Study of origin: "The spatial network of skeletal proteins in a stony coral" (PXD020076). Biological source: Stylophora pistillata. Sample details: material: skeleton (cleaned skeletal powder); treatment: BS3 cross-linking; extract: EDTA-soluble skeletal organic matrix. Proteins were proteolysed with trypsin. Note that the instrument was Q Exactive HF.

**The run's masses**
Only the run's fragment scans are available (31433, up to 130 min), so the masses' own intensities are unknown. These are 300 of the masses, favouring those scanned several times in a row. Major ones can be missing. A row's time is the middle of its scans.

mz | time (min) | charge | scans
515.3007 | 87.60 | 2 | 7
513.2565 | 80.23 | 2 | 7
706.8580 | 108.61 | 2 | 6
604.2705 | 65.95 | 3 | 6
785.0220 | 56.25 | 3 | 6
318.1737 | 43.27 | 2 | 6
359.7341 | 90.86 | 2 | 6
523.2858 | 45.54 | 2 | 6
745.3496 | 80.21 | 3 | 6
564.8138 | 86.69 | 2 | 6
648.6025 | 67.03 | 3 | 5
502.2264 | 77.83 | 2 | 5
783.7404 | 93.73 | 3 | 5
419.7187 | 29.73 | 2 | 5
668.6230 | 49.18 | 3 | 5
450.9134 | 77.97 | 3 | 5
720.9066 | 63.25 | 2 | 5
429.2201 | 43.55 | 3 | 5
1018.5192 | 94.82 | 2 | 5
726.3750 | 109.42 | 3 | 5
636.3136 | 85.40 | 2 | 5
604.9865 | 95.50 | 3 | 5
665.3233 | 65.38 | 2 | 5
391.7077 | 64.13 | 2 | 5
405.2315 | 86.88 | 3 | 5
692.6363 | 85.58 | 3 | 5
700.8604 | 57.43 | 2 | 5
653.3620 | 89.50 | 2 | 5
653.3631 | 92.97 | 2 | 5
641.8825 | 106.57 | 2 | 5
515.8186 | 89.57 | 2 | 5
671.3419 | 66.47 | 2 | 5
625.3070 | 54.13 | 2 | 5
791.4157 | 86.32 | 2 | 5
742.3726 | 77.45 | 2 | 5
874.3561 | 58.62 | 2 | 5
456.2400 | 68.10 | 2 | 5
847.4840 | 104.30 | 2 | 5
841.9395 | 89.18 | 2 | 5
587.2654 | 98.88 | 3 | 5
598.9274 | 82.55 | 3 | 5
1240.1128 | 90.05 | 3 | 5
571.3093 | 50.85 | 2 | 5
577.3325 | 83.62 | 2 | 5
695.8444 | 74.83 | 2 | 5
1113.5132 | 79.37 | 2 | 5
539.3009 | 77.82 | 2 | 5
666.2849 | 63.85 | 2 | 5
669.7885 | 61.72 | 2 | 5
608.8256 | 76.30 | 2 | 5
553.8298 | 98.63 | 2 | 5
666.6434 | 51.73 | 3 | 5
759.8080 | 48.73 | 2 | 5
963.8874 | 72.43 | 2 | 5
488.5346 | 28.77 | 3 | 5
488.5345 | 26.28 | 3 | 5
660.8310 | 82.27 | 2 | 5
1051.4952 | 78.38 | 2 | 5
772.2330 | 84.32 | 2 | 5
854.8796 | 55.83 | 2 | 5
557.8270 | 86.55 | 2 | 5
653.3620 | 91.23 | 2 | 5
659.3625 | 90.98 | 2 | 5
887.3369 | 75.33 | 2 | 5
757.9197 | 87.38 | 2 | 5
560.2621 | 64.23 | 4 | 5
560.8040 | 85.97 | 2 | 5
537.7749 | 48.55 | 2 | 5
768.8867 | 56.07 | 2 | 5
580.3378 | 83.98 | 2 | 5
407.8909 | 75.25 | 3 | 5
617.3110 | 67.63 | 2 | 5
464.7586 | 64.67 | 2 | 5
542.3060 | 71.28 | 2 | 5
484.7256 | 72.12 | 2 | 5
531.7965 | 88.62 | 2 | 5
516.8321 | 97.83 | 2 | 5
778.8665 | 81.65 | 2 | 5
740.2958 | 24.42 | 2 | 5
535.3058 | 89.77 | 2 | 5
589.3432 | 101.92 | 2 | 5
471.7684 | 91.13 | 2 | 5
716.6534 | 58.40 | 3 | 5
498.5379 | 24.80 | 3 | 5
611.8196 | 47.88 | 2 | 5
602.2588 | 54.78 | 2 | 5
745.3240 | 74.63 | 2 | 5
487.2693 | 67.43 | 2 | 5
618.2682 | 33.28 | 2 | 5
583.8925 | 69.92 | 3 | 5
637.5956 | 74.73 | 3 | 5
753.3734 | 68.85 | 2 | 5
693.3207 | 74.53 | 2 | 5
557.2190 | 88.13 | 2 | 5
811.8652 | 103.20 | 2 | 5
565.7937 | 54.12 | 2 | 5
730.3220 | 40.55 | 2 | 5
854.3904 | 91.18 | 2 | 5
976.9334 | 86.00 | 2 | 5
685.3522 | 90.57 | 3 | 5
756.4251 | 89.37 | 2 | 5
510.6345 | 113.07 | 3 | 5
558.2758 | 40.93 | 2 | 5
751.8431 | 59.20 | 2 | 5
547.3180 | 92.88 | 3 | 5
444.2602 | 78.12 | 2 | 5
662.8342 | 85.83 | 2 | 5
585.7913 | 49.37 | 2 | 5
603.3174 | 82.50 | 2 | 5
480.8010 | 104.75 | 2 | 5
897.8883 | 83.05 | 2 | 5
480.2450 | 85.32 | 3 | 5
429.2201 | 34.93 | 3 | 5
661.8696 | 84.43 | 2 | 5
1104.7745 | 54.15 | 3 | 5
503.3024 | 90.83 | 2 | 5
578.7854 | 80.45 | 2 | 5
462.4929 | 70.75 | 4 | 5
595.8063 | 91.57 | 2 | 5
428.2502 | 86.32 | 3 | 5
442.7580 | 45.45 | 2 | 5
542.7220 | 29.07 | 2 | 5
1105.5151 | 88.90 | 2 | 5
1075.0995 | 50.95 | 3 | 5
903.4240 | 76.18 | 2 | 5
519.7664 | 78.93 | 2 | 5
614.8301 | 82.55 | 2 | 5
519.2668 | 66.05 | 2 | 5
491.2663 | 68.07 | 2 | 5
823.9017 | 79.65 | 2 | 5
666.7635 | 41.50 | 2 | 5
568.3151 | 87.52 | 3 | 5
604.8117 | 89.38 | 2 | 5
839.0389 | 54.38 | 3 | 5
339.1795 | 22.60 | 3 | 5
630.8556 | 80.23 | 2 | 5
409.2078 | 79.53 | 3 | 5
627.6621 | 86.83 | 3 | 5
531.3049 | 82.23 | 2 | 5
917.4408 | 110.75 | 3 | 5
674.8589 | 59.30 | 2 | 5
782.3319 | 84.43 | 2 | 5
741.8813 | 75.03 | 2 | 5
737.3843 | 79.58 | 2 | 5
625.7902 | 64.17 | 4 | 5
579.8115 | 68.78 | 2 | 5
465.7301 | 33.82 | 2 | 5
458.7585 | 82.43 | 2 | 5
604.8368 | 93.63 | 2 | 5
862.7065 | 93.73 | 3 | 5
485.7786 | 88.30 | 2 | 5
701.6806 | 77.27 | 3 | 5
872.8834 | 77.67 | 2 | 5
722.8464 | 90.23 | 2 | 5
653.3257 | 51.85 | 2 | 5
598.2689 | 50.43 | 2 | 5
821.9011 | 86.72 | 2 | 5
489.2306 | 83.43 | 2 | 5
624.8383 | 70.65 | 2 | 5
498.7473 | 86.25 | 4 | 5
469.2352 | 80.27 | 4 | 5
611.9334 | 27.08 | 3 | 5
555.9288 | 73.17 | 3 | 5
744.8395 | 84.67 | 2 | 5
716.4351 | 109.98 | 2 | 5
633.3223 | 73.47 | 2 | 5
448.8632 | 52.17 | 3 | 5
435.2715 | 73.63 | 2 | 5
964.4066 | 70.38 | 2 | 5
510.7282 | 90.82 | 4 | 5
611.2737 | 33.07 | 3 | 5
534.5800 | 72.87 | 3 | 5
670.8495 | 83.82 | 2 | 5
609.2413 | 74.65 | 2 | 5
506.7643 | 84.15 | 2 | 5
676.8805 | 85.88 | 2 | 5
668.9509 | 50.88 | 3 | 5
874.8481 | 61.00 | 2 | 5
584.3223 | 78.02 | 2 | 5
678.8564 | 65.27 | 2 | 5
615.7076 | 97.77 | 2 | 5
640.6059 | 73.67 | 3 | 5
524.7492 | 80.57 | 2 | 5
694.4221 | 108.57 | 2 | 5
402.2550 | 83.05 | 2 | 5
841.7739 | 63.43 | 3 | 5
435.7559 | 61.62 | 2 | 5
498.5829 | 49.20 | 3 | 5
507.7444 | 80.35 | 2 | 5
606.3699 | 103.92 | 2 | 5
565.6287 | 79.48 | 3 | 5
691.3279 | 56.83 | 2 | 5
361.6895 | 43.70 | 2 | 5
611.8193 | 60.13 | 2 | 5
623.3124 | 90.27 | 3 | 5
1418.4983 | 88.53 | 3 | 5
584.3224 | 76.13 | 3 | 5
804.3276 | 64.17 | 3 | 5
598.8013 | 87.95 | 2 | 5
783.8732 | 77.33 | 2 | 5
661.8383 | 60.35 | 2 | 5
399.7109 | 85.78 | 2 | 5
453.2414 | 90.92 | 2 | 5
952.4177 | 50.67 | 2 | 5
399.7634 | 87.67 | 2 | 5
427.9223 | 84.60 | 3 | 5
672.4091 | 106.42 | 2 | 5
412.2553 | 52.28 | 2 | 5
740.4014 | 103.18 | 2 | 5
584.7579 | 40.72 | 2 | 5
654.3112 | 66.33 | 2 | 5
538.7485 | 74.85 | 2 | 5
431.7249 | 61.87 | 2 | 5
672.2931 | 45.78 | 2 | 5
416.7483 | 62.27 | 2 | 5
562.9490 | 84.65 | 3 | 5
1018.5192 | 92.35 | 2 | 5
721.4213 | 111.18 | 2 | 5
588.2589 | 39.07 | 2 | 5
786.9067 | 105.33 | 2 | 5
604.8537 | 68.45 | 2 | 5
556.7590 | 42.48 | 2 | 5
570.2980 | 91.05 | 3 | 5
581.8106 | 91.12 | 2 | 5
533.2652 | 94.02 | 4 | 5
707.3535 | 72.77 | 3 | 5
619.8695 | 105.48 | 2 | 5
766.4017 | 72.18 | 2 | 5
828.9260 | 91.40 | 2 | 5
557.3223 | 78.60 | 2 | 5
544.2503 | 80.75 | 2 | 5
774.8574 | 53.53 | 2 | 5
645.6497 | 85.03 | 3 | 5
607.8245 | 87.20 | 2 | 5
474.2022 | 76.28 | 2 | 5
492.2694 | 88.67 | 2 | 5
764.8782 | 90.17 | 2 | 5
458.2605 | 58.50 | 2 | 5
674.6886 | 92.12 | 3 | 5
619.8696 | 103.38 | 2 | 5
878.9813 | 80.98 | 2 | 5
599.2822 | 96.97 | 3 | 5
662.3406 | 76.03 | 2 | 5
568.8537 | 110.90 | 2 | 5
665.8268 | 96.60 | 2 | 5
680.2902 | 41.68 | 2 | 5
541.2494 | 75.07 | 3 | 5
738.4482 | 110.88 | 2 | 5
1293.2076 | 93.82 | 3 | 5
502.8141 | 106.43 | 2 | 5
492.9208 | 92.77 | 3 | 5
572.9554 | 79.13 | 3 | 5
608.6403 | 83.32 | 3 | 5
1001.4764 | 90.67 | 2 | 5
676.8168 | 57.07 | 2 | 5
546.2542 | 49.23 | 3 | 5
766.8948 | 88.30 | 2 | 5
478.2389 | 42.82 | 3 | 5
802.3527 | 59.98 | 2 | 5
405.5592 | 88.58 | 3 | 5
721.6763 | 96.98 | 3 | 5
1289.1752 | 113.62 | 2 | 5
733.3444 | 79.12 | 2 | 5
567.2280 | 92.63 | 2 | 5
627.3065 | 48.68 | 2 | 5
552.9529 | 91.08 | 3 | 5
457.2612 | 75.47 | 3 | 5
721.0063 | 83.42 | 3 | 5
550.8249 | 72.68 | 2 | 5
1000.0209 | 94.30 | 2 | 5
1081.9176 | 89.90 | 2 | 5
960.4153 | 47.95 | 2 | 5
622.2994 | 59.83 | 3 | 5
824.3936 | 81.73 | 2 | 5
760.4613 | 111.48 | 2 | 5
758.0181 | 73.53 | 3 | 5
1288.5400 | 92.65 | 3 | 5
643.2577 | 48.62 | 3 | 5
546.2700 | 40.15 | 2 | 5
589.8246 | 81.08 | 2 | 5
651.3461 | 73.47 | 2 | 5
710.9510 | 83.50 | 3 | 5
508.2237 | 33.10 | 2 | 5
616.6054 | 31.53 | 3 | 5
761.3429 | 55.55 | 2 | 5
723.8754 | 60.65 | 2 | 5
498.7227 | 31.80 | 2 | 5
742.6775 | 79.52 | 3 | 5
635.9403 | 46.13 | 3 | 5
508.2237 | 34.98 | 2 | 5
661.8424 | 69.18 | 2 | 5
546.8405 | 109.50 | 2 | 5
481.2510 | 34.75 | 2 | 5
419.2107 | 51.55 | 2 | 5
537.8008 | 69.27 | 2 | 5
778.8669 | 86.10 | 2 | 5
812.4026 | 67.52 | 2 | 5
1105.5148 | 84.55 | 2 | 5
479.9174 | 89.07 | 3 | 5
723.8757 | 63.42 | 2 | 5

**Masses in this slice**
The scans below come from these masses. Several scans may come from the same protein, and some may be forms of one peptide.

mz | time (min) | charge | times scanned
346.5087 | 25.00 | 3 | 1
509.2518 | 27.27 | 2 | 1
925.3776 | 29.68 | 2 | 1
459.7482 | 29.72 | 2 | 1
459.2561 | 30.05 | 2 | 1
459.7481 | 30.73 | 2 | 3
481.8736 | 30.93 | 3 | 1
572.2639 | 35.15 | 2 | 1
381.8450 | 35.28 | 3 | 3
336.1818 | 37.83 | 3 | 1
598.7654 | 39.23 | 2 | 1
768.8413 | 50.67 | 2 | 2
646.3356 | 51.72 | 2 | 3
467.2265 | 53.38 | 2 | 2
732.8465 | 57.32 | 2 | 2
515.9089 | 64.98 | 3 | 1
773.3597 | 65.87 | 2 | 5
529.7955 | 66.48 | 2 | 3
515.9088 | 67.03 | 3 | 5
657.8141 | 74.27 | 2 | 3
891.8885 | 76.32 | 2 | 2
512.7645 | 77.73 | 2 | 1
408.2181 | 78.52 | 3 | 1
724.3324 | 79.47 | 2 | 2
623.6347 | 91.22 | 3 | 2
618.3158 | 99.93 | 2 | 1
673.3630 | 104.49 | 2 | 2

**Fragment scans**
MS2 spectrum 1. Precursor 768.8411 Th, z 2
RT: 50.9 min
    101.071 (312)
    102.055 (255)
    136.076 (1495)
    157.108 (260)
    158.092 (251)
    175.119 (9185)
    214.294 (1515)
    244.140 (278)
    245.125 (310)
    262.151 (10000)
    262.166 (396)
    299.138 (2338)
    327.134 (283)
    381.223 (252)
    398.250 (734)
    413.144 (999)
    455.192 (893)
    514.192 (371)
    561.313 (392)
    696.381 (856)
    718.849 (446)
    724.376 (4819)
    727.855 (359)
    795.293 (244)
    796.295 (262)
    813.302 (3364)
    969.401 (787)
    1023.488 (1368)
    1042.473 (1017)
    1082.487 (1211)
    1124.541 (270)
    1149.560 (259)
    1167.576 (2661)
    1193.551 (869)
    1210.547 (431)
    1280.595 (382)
Leading candidate: YYQLRPSDTC(+47.98)SR
Reliability: 90%
Ions assigned:
101.071	Q immonium
136.076	Y immonium
157.108	y1-H2O
158.092	y1-NH3
175.119	y1
244.140	y2-H2O
245.125	y2-NH3
262.151	y2
299.138	a2
327.134	b2
398.250	int(QLR)
413.144	y3
455.192	b3
514.192	y4
561.313	int(YQLR)
696.381	a5
724.376	b5
795.293	y7-H2O
813.302	y7
969.401	y8
1023.488	b8
1082.487	y9
1124.541	b9
1210.547	y10

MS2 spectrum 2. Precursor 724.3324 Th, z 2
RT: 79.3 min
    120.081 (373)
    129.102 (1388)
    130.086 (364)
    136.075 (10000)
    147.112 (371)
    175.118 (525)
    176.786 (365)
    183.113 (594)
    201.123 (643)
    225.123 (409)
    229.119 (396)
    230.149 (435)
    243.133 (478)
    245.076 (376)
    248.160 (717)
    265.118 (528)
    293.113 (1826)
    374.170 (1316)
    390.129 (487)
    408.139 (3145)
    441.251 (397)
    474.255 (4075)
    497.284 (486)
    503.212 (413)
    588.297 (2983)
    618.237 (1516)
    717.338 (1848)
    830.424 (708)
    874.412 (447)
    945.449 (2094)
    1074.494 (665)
Leading candidate: (-17.03)-QVYEDLENPETK
Reliability: 99%
Ions assigned:
129.102	y1-H2O
130.086	y1-NH3
136.075	Y immonium
147.112	y1
183.113	a2
201.123	int(DL-CO)
225.123	int(LE-H2O)
229.119	int(DL)
230.149	y2-H2O
243.133	int(LE)
245.076	int(ED)
248.160	y2
265.118	int(YE-CO)
293.113	int(YE)
374.170	b3
390.129	int(YED-H2O)
408.139	int(YED)
474.255	y4
503.212	b4
588.297	y5
618.237	b5
717.338	y6
830.424	y7
945.449	y8
1074.494	y9

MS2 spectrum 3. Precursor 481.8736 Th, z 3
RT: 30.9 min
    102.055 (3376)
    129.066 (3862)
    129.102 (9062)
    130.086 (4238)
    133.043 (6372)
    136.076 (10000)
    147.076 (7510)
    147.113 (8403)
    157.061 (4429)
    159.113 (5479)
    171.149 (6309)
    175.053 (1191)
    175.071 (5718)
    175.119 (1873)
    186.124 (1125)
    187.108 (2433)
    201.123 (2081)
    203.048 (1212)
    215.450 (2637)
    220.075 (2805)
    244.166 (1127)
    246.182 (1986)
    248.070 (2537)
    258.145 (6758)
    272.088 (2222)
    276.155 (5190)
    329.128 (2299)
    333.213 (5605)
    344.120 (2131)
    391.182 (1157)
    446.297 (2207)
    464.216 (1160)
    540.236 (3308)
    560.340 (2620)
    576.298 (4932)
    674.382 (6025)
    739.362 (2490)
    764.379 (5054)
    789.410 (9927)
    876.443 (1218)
Leading candidate: C(+57.02)SVENDYGKDEK
Reliability: 99%
Ions assigned:
102.055	E immonium
129.102	y1-H2O
130.086	y1-NH3
133.043	a1
136.076	Y immonium
147.113	y1
220.075	a2
248.070	b2
258.145	y2-H2O
276.155	y2
329.128	b3-H2O
391.182	y3
464.216	int(DYGK)
540.236	y9-H2O++
576.298	y5
739.362	y6

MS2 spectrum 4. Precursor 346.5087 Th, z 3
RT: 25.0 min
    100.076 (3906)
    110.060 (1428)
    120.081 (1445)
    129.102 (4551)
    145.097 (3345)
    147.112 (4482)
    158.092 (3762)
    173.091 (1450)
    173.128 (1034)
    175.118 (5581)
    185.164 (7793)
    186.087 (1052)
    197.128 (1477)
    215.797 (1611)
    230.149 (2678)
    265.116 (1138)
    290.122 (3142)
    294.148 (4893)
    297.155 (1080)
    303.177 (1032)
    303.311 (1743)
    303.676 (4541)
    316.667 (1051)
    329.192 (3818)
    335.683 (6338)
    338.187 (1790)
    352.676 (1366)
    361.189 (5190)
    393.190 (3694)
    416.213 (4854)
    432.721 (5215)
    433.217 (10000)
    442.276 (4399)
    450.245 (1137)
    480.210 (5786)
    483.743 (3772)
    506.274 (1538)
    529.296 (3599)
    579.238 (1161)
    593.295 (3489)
Leading candidate: ATGSN(+0.98)RFQR
Reliability: 99%
Ions assigned:
120.081	F immonium
145.097	a2
158.092	y1-NH3
173.091	b2
175.118	y1
303.177	y2
303.676	y4++
352.676	y5-NH3++
361.189	y5++
433.217	y7++
450.245	y3
483.743	y8++

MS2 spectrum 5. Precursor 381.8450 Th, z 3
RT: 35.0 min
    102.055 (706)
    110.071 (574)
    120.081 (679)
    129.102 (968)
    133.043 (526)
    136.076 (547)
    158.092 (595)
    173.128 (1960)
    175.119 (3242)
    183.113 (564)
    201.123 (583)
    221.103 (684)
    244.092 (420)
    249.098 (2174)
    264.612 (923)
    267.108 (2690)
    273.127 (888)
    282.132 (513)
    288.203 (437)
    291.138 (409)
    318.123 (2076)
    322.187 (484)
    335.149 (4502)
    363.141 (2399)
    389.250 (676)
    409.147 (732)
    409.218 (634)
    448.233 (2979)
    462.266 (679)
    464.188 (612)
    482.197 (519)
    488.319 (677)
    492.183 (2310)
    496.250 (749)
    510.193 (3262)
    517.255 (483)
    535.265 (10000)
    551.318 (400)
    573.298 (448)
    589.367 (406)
Leading candidate: EHNEVSIC(+57.02)R
Reliability: 99%
Ions assigned:
102.055	a1
110.071	H immonium
133.043	C(cam) immonium
158.092	y1-NH3
173.128	int(SI-CO)
175.119	y1
183.113	int(SI-H2O)
201.123	int(SI)
244.092	int(NE)
249.098	b2-H2O
267.108	b2
318.123	y2-NH3
335.149	y2
363.141	b3-H2O
448.233	y3
482.197	a4
492.183	b4-H2O
510.193	b4
517.255	y4-H2O
535.265	y4

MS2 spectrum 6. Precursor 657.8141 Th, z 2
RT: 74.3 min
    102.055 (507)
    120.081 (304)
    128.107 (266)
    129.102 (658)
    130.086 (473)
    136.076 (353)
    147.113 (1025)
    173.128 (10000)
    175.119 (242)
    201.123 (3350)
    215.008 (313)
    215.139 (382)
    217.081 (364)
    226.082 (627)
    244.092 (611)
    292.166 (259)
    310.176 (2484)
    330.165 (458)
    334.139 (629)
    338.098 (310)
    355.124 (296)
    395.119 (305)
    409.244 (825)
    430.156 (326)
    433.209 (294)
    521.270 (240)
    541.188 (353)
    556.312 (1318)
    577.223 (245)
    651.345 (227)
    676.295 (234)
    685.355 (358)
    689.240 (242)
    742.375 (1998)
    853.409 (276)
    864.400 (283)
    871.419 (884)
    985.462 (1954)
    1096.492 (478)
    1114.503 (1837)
Leading candidate: SLENEGEFVYK
Reliability: 99%
Ions assigned:
102.055	E immonium
120.081	F immonium
129.102	y1-H2O
130.086	y1-NH3
136.076	Y immonium
147.113	y1
173.128	a2
201.123	b2
226.082	int(EN-H2O)
244.092	int(EN)
292.166	y2-H2O
310.176	y2
330.165	b3
334.139	int(GEF)
409.244	y3
430.156	int(ENEG)
433.209	int(GEFV)
556.312	y4
685.355	y5
742.375	y6
853.409	y7-H2O
871.419	y7
985.462	y8
1096.492	y9-H2O
1114.503	y9

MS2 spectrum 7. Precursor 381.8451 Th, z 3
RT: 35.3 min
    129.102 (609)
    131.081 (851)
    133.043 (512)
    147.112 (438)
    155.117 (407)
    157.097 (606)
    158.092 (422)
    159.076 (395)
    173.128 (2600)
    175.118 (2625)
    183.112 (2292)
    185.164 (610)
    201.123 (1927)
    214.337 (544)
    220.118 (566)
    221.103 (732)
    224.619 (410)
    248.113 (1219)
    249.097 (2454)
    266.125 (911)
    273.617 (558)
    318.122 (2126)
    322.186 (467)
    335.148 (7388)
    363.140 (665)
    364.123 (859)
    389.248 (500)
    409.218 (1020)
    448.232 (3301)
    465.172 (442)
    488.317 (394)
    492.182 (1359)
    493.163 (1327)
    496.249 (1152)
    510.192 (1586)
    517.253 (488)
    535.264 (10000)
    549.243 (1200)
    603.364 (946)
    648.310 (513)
Same precursor as scan 5 and at about the same time. The peaks in common include scan 5's b4, y1, y2, y3 and y4.
Leading candidate: EHNEVSIC(+57.02)R
Reliability: 99%
Ions assigned:
133.043	C(cam) immonium
158.092	y1-NH3
173.128	int(SI-CO)
175.118	y1
183.112	int(SI-H2O)
201.123	int(SI)
224.619	y3++
249.097	b2-H2O
318.122	y2-NH3
335.148	y2
363.140	b3-H2O
364.123	b3-NH3
448.232	y3
492.182	b4-H2O
493.163	b4-NH3
510.192	b4
517.253	y4-H2O
535.264	y4

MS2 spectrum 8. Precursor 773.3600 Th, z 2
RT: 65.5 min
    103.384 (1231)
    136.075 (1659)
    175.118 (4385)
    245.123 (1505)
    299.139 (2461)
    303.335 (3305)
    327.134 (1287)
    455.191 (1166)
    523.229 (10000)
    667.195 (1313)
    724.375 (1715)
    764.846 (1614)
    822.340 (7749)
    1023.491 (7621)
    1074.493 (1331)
Compared with scan 1, the neutral mass is about 9.04 Da heavier. The peaks in common include scan 1's b2, b3, b5, b8 and y1. Shifted by that mass: that scan's y4 to 523.229, y7 to 822.340.
Leading candidate: YYQLRPSDTC(+57.02)SR
Reliability: 90%
Ions assigned:
136.075	Y immonium
175.118	y1
245.123	y2-NH3
299.139	a2
327.134	b2
455.191	b3
523.229	y4
724.375	b5
764.846	parent-NH3++
822.340	y7
1023.491	b8
1074.493	y9-NH3

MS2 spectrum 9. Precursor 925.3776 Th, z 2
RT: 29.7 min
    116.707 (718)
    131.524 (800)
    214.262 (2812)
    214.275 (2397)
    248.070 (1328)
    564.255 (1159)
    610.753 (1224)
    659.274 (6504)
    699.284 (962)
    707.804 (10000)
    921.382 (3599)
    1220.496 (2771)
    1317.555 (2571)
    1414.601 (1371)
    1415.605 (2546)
Leading candidate: SC(+57.02)TSPPPSN(+0.98)GGQDC(+57.02)TGAR
Reliability: 90%
Ions assigned:
248.070	b2
564.255	y5
610.753	y12++
659.274	y13++
707.804	y14++
921.382	y9
1220.496	y12
1317.555	y13
1414.601	y14

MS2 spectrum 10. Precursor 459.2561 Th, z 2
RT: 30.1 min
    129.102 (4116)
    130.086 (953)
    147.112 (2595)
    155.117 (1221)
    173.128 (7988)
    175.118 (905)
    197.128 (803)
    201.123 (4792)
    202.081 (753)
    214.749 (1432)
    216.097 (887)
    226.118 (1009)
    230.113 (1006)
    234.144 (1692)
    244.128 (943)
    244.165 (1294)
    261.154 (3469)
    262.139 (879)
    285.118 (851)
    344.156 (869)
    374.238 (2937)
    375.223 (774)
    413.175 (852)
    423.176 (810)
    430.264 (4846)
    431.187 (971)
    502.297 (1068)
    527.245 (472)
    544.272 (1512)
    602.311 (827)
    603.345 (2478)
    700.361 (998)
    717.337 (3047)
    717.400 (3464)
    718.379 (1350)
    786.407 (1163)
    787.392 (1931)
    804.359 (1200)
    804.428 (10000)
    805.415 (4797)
Leading candidate: ISNTQLNK
Reliability: 99%
Ions assigned:
129.102	y1-H2O
130.086	y1-NH3
147.112	y1
173.128	a2
201.123	b2
202.081	int(SN)
216.097	int(NT)
230.113	int(TQ)
244.128	y2-NH3
261.154	y2
344.156	int(NTQ)
374.238	y3
431.187	int(SNTQ)
502.297	y4
527.245	b5-NH3
544.272	b5
603.345	y5
700.361	y6-NH3
786.407	y7-H2O
787.392	y7-NH3

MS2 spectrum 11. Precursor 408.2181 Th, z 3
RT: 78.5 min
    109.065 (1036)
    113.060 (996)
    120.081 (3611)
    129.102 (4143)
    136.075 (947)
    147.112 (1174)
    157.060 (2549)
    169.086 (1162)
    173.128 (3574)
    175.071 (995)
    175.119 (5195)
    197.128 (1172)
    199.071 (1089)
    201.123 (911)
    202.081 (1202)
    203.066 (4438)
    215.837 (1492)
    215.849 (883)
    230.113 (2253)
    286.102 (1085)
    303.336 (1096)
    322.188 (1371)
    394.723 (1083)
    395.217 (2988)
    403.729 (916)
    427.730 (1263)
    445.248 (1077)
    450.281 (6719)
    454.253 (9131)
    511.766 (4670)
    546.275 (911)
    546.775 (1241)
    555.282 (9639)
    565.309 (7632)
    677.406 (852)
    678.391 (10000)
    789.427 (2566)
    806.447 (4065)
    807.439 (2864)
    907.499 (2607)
Leading candidate: ISN(+0.98)TQLN(+0.98)KFR
Reliability: 99%
Ions assigned:
120.081	F immonium
173.128	a2
175.071	int(SN(+0.98)-CO)
175.119	y1
201.123	b2
203.066	int(SN(+0.98))
230.113	int(TQ)
322.188	y2
395.217	y6-NH3++
403.729	y6++
445.248	y7-H2O++
450.281	y3
454.253	y7++
511.766	y8++
546.275	y9-H2O++
546.775	y9-NH3++
555.282	y9++
565.309	y4
678.391	y5
789.427	y6-NH3
806.447	y6
907.499	y7

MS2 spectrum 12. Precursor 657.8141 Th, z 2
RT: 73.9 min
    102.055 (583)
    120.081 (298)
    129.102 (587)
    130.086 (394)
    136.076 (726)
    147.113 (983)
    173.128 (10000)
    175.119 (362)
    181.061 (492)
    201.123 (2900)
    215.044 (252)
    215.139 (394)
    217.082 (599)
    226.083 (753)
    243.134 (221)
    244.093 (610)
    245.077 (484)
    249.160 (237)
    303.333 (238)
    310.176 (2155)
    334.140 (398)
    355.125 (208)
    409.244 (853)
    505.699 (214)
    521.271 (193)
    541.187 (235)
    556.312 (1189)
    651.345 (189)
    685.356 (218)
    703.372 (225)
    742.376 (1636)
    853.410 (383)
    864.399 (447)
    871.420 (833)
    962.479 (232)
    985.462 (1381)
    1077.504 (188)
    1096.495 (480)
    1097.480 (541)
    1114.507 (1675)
The same precursor as scan 6 and at about the same time. Shared peaks include scan 6's y2, y3, y4, y5, y6, y7, y8 and y9.
Leading candidate: SLENEGEFVYK
Reliability: 99%
Ions assigned:
102.055	E immonium
120.081	F immonium
129.102	y1-H2O
130.086	y1-NH3
136.076	Y immonium
147.113	y1
173.128	a2
201.123	b2
215.139	int(LE-CO)
226.083	int(EN-H2O)
243.134	int(LE)
244.093	int(EN)
310.176	y2
334.140	int(GEF)
409.244	y3
556.312	y4
685.356	y5
742.376	y6
853.410	y7-H2O
871.420	y7
985.462	y8
1096.495	y9-H2O
1097.480	y9-NH3
1114.507	y9

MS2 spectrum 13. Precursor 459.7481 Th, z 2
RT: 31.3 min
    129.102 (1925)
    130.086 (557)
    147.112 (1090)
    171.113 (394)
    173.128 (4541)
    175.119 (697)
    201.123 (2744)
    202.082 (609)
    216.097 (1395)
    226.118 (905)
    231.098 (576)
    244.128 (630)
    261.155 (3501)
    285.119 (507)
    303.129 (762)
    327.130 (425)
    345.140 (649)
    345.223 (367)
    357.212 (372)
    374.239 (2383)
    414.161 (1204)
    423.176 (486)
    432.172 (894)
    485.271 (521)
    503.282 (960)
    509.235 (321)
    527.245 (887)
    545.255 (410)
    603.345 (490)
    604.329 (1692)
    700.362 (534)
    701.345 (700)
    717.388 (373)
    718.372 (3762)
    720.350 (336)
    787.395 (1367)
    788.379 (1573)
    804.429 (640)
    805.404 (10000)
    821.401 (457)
Against scan 10, this peptide measures about 0.98 Da heavier. Recurring here: scan 10's b2, y1, y2 and y3. Shifted by that mass: scan 10's b5 to 545.255, y4 to 503.282, y5 to 604.329.
Leading candidate: ISNTQ(+0.98)LNK
Reliability: 95%
Ions assigned:
129.102	y1-H2O
130.086	y1-NH3
147.112	y1
173.128	a2
201.123	b2
202.082	int(SN)
216.097	int(NT)
231.098	int(TQ(+0.98))
244.128	y2-NH3
261.155	y2
285.119	int(SNT-H2O)
303.129	int(SNT)
327.130	int(NTQ(+0.98)-H2O)
345.140	int(NTQ(+0.98))
357.212	y3-NH3
374.239	y3
432.172	int(SNTQ(+0.98))
485.271	y4-H2O
503.282	y4
527.245	b5-H2O
545.255	b5
604.329	y5
700.362	y6-H2O
701.345	y6-NH3
718.372	y6
787.395	y7-H2O
788.379	y7-NH3
805.404	y7

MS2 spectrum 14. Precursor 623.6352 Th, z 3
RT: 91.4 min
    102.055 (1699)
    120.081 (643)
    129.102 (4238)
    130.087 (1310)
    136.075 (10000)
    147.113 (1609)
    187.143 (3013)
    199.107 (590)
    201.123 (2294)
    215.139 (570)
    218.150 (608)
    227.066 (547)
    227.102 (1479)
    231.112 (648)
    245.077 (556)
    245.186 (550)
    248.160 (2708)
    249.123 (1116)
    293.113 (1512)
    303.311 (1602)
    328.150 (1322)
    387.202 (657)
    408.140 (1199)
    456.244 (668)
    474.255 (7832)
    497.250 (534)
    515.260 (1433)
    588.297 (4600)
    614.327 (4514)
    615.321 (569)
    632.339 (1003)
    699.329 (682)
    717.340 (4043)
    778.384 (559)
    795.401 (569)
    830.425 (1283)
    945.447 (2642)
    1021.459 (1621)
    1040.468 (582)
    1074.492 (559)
Relative to scan 2, the neutral mass is about 421.23 Da heavier. Shared peaks include that scan's y1, y2, y4, y5, y6, y7, y8 and y9. Moved by the same mass: scan 2's b3 to 795.401 (b6 here).
Leading candidate: EFKQVYEDLENPETK
Reliability: 99%
Ions assigned:
102.055	a1
120.081	F immonium
129.102	y1-H2O
130.087	y1-NH3
136.075	Y immonium
147.113	y1
199.107	int(PE-CO)
227.066	int(ED-H2O)
227.102	int(PE)
245.077	int(ED)
248.160	y2
249.123	a2
293.113	int(YE)
328.150	int(PET)
387.202	b3-H2O
408.140	int(YED)
456.244	y4-H2O
474.255	y4
515.260	b4-H2O
588.297	y5
614.327	b5-H2O
632.339	b5
699.329	y6-H2O
717.340	y6
795.401	b6
830.425	y7
945.447	y8
1021.459	b8-H2O
1074.492	y9

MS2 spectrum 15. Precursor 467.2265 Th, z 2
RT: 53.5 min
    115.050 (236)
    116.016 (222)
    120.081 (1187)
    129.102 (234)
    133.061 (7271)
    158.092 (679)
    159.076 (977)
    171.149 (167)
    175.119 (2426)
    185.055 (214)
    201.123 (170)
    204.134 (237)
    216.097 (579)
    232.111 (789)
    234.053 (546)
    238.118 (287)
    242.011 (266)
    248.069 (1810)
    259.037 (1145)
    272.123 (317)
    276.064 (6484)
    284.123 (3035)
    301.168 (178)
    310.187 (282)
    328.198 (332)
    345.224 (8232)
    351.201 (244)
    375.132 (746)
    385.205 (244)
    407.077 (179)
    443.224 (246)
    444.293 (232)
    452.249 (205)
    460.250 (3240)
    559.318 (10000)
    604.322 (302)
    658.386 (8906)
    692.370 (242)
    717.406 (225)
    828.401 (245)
Leading candidate: DC(+57.02)VVDGLR
Reliability: 99%
Ions assigned:
158.092	y1-NH3
175.119	y1
248.069	a2
272.123	int(VDG)
276.064	b2
328.198	y3-NH3
345.224	y3
375.132	b3
385.205	int(VDGL)
443.224	y4-NH3
460.250	y4
559.318	y5
658.386	y6

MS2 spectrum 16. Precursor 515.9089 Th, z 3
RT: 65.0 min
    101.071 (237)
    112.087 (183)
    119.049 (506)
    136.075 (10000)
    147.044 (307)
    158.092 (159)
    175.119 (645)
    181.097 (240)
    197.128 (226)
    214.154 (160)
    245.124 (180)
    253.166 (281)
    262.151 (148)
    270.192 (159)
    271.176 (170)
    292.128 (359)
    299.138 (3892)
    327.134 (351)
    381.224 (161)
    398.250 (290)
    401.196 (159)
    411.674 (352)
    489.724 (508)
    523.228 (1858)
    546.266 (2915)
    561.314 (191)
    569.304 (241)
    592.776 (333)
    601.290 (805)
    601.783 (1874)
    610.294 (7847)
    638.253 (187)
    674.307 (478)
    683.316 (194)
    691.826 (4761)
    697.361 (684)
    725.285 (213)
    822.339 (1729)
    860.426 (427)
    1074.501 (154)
Same neutral mass as scan 8, at another charge. The peaks in common include scan 8's b2, y1, y4 and y7.
Leading candidate: YYQLRPSDTC(+57.02)SR
Reliability: 99%
Ions assigned:
101.071	Q immonium
112.087	R-NH3 immonium
136.075	Y immonium
158.092	y1-NH3
175.119	y1
245.124	y2-NH3
262.151	y2
270.192	int(LR)
292.128	int(YQ)
299.138	a2
327.134	b2
398.250	int(QLR)
411.674	y7++
489.724	y8++
523.228	y4
546.266	y9++
561.314	int(YQLR)
601.290	y10-H2O++
601.783	y10-NH3++
610.294	y10++
638.253	y5
683.316	y11-NH3++
691.826	y11++
725.285	y6
822.339	y7
1074.501	y9-NH3

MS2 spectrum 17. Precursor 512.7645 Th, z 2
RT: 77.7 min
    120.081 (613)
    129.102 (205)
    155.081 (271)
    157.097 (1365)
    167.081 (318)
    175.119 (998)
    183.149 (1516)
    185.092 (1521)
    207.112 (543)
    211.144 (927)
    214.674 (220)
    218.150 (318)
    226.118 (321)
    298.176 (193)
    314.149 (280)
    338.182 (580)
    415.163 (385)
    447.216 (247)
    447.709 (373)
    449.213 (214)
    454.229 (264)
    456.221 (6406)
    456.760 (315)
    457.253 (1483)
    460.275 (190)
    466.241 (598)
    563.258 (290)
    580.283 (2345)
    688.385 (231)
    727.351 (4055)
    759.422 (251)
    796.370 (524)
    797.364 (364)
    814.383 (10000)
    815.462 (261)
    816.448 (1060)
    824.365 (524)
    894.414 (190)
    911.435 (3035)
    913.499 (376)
Leading candidate: LPSFNQYR
Reliability: 99%
Ions assigned:
120.081	F immonium
157.097	int(PS-CO)
167.081	int(PS-H2O)
175.119	y1
183.149	a2
185.092	int(PS)
211.144	b2
298.176	b3
338.182	y2
447.216	y7-H2O++
447.709	y7-NH3++
449.213	y3-NH3
456.221	y7++
466.241	y3
563.258	y4-NH3
580.283	y4
727.351	y5
796.370	y6-H2O
797.364	y6-NH3
814.383	y6
894.414	y7-NH3
911.435	y7

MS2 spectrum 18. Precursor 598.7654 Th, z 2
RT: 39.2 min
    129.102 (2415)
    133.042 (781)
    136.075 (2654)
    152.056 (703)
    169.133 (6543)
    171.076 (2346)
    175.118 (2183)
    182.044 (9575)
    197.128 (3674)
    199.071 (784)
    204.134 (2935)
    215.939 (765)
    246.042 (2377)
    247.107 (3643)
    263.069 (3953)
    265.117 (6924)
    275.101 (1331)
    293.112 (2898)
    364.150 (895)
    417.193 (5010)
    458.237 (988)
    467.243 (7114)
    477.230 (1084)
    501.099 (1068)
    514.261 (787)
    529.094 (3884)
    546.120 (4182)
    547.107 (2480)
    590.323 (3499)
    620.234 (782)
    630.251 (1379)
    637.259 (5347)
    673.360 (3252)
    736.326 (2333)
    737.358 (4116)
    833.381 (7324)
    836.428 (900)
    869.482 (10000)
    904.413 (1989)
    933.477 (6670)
Leading candidate: EYAPVC(+57.02)GTDGK
Reliability: 99%
Ions assigned:
129.102	y1-H2O
133.042	C(cam) immonium
136.075	Y immonium
204.134	y2
265.117	a2
275.101	b2-H2O
293.112	b2
364.150	b3
417.193	y8++
477.230	y5
620.234	y6-NH3
630.251	int(PVC(+57.02)GTD)
637.259	y6
736.326	y7
833.381	y8
904.413	y9

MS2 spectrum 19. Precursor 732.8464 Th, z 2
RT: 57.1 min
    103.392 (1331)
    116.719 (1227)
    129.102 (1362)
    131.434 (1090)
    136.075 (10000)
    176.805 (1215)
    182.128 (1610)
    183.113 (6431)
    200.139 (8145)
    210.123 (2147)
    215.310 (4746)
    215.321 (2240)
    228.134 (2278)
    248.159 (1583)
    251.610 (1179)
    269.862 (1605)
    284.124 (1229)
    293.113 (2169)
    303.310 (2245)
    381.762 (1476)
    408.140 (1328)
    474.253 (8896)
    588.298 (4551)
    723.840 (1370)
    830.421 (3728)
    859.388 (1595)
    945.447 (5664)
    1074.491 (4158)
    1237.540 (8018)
Relative to scan 2, this peptide measures about 17.03 Da heavier. Shared peaks include that scan's y2, y4, y5, y7, y8 and y9.
Leading candidate: QVYEDLENPETK
Reliability: 99%
Ions assigned:
129.102	y1-H2O
136.075	Y immonium
200.139	a2
210.123	b2-H2O
228.134	b2
248.159	y2
293.113	int(YE)
408.140	int(YED)
474.253	y4
588.298	y5
723.840	parent-H2O++
830.421	y7
945.447	y8
1074.491	y9

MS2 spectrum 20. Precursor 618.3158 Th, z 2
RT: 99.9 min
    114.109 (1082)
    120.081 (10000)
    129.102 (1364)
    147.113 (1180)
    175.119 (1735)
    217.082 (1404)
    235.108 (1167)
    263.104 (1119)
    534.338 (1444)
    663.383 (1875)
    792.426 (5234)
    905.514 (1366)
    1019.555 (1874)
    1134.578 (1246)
Leading candidate: TDNLEEFIVR
Reliability: 99%
Ions assigned:
120.081	F immonium
175.119	y1
217.082	b2
534.338	y4
663.383	y5
792.426	y6
905.514	y7
1019.555	y8
1134.578	y9

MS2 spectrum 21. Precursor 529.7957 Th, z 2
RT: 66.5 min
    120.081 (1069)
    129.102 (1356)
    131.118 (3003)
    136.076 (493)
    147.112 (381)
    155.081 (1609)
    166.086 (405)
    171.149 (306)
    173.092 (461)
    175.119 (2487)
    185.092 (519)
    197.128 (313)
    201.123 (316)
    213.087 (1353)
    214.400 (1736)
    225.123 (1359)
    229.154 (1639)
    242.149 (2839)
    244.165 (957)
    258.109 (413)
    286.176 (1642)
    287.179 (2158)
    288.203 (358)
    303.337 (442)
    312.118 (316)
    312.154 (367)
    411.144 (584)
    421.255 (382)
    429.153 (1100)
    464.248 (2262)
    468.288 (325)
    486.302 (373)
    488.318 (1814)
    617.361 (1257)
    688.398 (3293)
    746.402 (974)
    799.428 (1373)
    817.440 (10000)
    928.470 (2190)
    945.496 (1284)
Leading candidate: IQEAESLLR
Reliability: 99%
Ions assigned:
175.119	y1
201.123	int(SL)
225.123	b2-NH3
242.149	b2
258.109	int(QE)
288.203	y2
464.248	y8-H2O++
488.318	y4
617.361	y5
688.398	y6
799.428	y7-H2O
817.440	y7
928.470	y8-NH3
945.496	y8

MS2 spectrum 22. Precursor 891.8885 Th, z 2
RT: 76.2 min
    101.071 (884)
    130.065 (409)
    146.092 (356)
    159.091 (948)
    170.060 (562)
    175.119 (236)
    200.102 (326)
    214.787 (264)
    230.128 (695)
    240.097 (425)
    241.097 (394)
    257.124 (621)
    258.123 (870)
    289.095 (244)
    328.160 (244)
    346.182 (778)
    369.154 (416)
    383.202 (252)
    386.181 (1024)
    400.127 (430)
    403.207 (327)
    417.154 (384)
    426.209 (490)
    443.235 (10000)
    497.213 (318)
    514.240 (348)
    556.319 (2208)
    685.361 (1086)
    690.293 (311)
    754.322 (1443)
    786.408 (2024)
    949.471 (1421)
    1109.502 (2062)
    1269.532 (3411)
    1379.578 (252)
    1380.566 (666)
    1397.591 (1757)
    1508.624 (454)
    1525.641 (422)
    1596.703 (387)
Leading candidate: WAQQC(+57.02)C(+57.02)YTEIPGGGR
Reliability: 99%
Ions assigned:
101.071	Q immonium
159.091	W immonium
175.119	y1
200.102	int(AQ)
230.128	a2
257.124	int(QQ)
258.123	b2
289.095	int(QC(+57.02))
328.160	int(AQQ)
346.182	y4
369.154	b3-NH3
386.181	b3
417.154	int(QQC(+57.02))
426.209	y5-NH3
443.235	y5
497.213	b4-NH3
514.240	b4
556.319	y6
685.361	y7
690.293	y12-H2O++
754.322	y13-H2O++
786.408	y8
949.471	y9
1109.502	y10
1269.532	y11
1379.578	y12-H2O
1380.566	y12-NH3
1397.591	y12
1508.624	y13-NH3
1525.641	y13

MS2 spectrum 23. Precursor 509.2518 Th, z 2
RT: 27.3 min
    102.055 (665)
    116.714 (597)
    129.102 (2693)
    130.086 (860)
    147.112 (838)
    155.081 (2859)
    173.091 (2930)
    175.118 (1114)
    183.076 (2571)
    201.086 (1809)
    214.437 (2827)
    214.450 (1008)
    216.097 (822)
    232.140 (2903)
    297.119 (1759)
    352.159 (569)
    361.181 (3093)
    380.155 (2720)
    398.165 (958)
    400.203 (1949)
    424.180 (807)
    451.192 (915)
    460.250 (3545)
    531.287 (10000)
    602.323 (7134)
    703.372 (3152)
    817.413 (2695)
Leading candidate: EANTAAVEGR
Reliability: 99%
Ions assigned:
102.055	a1
173.091	a2
175.118	y1
183.076	b2-H2O
201.086	b2
216.097	int(NT)
232.140	y2
297.119	b3-H2O
361.181	y3
398.165	b4-H2O
400.203	y8-H2O++
460.250	y4
531.287	y5
602.323	y6
703.372	y7
817.413	y8

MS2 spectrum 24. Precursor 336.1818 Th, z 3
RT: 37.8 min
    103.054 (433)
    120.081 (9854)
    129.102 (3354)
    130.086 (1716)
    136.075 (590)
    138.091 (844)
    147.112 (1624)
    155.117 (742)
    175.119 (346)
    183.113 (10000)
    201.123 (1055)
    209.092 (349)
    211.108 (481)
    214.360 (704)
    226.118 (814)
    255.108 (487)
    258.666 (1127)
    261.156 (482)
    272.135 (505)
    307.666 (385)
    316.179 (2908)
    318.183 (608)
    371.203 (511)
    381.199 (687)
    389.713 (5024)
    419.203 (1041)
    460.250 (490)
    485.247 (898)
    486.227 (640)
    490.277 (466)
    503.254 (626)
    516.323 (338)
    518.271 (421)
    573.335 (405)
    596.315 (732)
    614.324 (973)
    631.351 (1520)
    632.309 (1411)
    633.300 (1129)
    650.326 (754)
Leading candidate: EVFDRVNK
Reliability: 99%
Ions assigned:
120.081	F immonium
129.102	y1-H2O
130.086	y1-NH3
147.112	y1
201.123	a2
211.108	b2-H2O
258.666	y4++
261.156	y2
272.135	int(DR)
307.666	y5-NH3++
316.179	y5++
371.203	int(DRV)
381.199	y6-NH3++
389.713	y6++
419.203	int(FDR)
485.247	int(DRVN)
516.323	y4
518.271	int(VFDR)
614.324	y5-NH3
631.351	y5

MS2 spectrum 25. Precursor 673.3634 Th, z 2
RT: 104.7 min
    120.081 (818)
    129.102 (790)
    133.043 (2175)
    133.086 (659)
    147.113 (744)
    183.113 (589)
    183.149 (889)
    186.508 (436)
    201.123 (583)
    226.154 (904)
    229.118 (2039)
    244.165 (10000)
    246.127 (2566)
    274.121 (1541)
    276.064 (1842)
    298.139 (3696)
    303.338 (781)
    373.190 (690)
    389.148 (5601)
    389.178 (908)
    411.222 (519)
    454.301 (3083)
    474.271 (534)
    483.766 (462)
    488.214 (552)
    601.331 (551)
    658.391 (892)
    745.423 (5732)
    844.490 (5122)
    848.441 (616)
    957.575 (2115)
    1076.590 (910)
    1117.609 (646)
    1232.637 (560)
Leading candidate: LDC(+57.02)LVSGFPIPK
Reliability: 99%
Ions assigned:
120.081	F immonium
129.102	y1-H2O
133.043	C(cam) immonium
147.113	y1
201.123	a2
226.154	y2-H2O
229.118	b2
244.165	y2
246.127	int(C(+57.02)L-CO)
274.121	int(C(+57.02)L)
276.064	int(DC(+57.02))
373.190	int(C(+57.02)LV)
389.148	b3
454.301	y4
488.214	int(DC(+57.02)LV)
658.391	y6
745.423	y7
844.490	y8
957.575	y9
1117.609	y10
1232.637	y11

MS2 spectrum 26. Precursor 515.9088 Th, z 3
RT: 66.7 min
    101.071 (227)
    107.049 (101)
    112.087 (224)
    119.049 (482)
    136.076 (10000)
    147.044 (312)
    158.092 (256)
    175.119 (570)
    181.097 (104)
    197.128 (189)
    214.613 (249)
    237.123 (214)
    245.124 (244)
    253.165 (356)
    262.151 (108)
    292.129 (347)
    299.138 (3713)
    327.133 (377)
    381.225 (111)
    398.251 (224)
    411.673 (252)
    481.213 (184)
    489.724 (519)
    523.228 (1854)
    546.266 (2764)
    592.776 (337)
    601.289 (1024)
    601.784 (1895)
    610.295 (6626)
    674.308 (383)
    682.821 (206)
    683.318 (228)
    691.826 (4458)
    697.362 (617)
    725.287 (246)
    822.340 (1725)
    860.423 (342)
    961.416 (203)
Same precursor as scan 16, but 2 min later. Shared peaks include scan 16's y4, y6, y7, y7++, y8++, y9++, y10++ and y11++.
Leading candidate: YYQLRPSDTC(+57.02)SR
Reliability: 99%
Ions assigned:
101.071	Q immonium
112.087	R-NH3 immonium
136.076	Y immonium
158.092	y1-NH3
175.119	y1
245.124	y2-NH3
262.151	y2
292.129	int(YQ)
299.138	a2
327.133	b2
398.251	int(QLR)
411.673	y7++
481.213	y8-NH3++
489.724	y8++
523.228	y4
546.266	y9++
601.289	y10-H2O++
601.784	y10-NH3++
610.295	y10++
682.821	y11-H2O++
683.318	y11-NH3++
691.826	y11++
725.287	y6
822.340	y7
961.416	y8-NH3

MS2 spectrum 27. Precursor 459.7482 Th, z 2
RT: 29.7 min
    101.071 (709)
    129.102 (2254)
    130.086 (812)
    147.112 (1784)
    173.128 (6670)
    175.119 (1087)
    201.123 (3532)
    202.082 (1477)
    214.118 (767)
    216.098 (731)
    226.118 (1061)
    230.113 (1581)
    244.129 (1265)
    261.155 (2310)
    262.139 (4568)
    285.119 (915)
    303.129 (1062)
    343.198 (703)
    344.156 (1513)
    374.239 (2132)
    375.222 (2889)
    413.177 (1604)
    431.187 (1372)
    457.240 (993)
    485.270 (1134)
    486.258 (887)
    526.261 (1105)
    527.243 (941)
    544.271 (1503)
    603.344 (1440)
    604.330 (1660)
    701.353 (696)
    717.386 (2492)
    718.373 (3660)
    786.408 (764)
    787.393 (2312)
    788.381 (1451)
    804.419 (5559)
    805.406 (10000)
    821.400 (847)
The same precursor as scan 13, but 2 min earlier. A modification may sit on another residue here, which would move the fragments between the two sites. Shared peaks include scan 13's b2, y1, y5, y6 and y7.
Leading candidate: ISNTQLN(+0.98)K
Reliability: 80%
Competing matches: ISN(+0.98)TQLNK, probability 5%; ISNTQ(+0.98)LNK, probability 5%
Localization is not certain.
Ions assigned (top candidate):
101.071	Q immonium
129.102	y1-H2O
130.086	y1-NH3
147.112	y1
173.128	a2
201.123	b2
202.082	int(SN)
216.098	int(NT)
230.113	int(TQ)
244.129	y2-H2O
262.139	y2
285.119	int(SNT-H2O)
303.129	int(SNT)
343.198	int(TQL)
344.156	int(NTQ)
375.222	y3
431.187	int(SNTQ)
457.240	int(NTQL)
485.270	y4-H2O
486.258	y4-NH3
526.261	b5-H2O
527.243	b5-NH3
544.271	b5
604.330	y5
718.373	y6
787.393	y7-H2O
788.381	y7-NH3
805.406	y7

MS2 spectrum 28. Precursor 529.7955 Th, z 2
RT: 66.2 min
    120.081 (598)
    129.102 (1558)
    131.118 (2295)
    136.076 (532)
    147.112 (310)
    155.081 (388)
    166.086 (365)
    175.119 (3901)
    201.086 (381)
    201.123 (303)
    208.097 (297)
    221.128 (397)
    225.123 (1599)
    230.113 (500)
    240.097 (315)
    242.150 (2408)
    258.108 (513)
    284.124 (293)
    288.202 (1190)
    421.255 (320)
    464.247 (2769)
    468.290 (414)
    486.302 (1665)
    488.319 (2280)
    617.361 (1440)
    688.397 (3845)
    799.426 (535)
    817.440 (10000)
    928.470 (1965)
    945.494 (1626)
Same precursor as scan 21 and at about the same time. Shared peaks include that scan's b2, y1, y2, y4, y5, y6, y7 and y8.
Leading candidate: IQEAESLLR
Reliability: 99%
Ions assigned:
175.119	y1
201.086	int(EA)
201.123	int(SL)
225.123	b2-NH3
230.113	int(QE-CO)
240.097	int(QE-H2O)
242.150	b2
258.108	int(QE)
288.202	y2
464.247	y8-H2O++
488.319	y4
617.361	y5
688.397	y6
799.426	y7-H2O
817.440	y7
928.470	y8-NH3
945.494	y8

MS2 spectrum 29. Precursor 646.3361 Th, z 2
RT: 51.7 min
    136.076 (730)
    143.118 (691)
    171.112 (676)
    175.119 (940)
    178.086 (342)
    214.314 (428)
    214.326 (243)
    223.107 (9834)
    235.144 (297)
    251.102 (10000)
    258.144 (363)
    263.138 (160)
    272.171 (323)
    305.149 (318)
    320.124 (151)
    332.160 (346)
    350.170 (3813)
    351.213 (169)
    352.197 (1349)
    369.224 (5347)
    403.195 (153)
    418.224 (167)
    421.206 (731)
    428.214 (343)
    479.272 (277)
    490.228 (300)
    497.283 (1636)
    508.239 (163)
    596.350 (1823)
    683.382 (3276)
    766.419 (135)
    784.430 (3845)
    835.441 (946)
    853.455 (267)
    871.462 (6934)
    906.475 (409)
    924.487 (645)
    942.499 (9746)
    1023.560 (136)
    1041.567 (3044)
Leading candidate: not identified

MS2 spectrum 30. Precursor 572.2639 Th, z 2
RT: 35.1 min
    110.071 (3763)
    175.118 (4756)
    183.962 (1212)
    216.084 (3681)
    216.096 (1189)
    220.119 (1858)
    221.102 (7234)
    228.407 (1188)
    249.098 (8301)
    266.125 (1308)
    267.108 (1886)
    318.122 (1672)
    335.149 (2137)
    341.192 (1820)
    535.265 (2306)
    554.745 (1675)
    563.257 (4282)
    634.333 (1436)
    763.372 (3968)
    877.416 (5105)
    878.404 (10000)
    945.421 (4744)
The same neutral mass as scan 5, in a different charge state and at about the same time. Recurring here: scan 5's b2, y1, y2 and y4.
Leading candidate: EHNEVSIC(+57.02)R
Reliability: 99%
Ions assigned:
110.071	H immonium
175.118	y1
249.098	b2-H2O
267.108	b2
318.122	y2-NH3
335.149	y2
535.265	y4
563.257	parent-H2O++
634.333	y5
763.372	y6
877.416	y7

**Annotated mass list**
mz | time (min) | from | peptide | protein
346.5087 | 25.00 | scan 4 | ATGSN(+0.98)RFQR | MUC4
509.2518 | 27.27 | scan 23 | EANTAAVEGR | MUC4
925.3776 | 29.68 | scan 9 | SC(+57.02)TSPPPSN(+0.98)GGQDC(+57.02)TGAR | MUC4
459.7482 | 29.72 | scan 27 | ISNTQLN(+0.98)K (site uncertain) | MUC4
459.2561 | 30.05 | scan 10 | ISNTQLNK | MUC4
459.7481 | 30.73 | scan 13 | ISNTQ(+0.98)LNK | MUC4
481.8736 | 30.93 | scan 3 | C(+57.02)SVENDYGKDEK | Mdga2
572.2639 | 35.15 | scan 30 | EHNEVSIC(+57.02)R | MUC4
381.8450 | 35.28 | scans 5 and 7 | EHNEVSIC(+57.02)R | MUC4
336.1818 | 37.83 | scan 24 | EVFDRVNK | MUC4
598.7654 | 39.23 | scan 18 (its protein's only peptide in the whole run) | EYAPVC(+57.02)GTDGK | bysl (rests on one peptide)
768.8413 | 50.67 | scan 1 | YYQLRPSDTC(+47.98)SR | a variant or close relative of MUC4
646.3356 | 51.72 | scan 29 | unlabelled | -
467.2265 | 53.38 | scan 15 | DC(+57.02)VVDGLR | nell2
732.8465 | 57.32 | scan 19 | QVYEDLENPETK | Hmcn2
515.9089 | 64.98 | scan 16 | YYQLRPSDTC(+57.02)SR | a variant or close relative of MUC4
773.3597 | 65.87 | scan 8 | YYQLRPSDTC(+57.02)SR | a variant or close relative of MUC4
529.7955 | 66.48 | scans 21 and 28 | IQEAESLLR | nell2
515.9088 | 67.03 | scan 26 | YYQLRPSDTC(+57.02)SR | a variant or close relative of MUC4
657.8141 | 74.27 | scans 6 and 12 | SLENEGEFVYK | Hmcn2
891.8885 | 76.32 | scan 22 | WAQQC(+57.02)C(+57.02)YTEIPGGGR | MUC4
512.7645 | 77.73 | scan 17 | LPSFNQYR | MUC4
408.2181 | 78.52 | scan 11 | ISN(+0.98)TQLN(+0.98)KFR | MUC4
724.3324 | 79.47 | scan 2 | (-17.03)-QVYEDLENPETK | Hmcn2
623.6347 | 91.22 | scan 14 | EFKQVYEDLENPETK | Hmcn2
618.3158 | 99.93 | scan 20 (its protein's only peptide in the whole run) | TDNLEEFIVR | CSMD3 (rests on one peptide)
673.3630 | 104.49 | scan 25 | LDC(+57.02)LVSGFPIPK | Mdga2

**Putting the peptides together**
- Scans 1, 4, 5, 7, 8, 9, 10, 11, 13, 16, 17, 22, 23, 24, 26, 27 and 30: 10 peptides of Mucin-4 (MUC4, A0A2B4RR96) or of its close relatives.
- Scans 2, 6, 12, 14 and 19: 3 peptides of Hemicentin-2 (Hmcn2, A0A2B4REK5). These scans cover residues 799-809 and 1124-1138 of its 1469 residues.
- Scans 3 and 25: 2 peptides of MAM domain-containing glycosylphosphatidylinositol anchor protein 2 (Mdga2, A0A2B4RYV0). These scans cover residues 257-268 and 436-447 of its 460 residues.
- Scans 15, 21 and 28: 2 peptides of Protein kinase C-binding protein NELL2 (nell2, A0A2B4S1E1). These scans cover residues 169-177 and 257-264 of its 445 residues.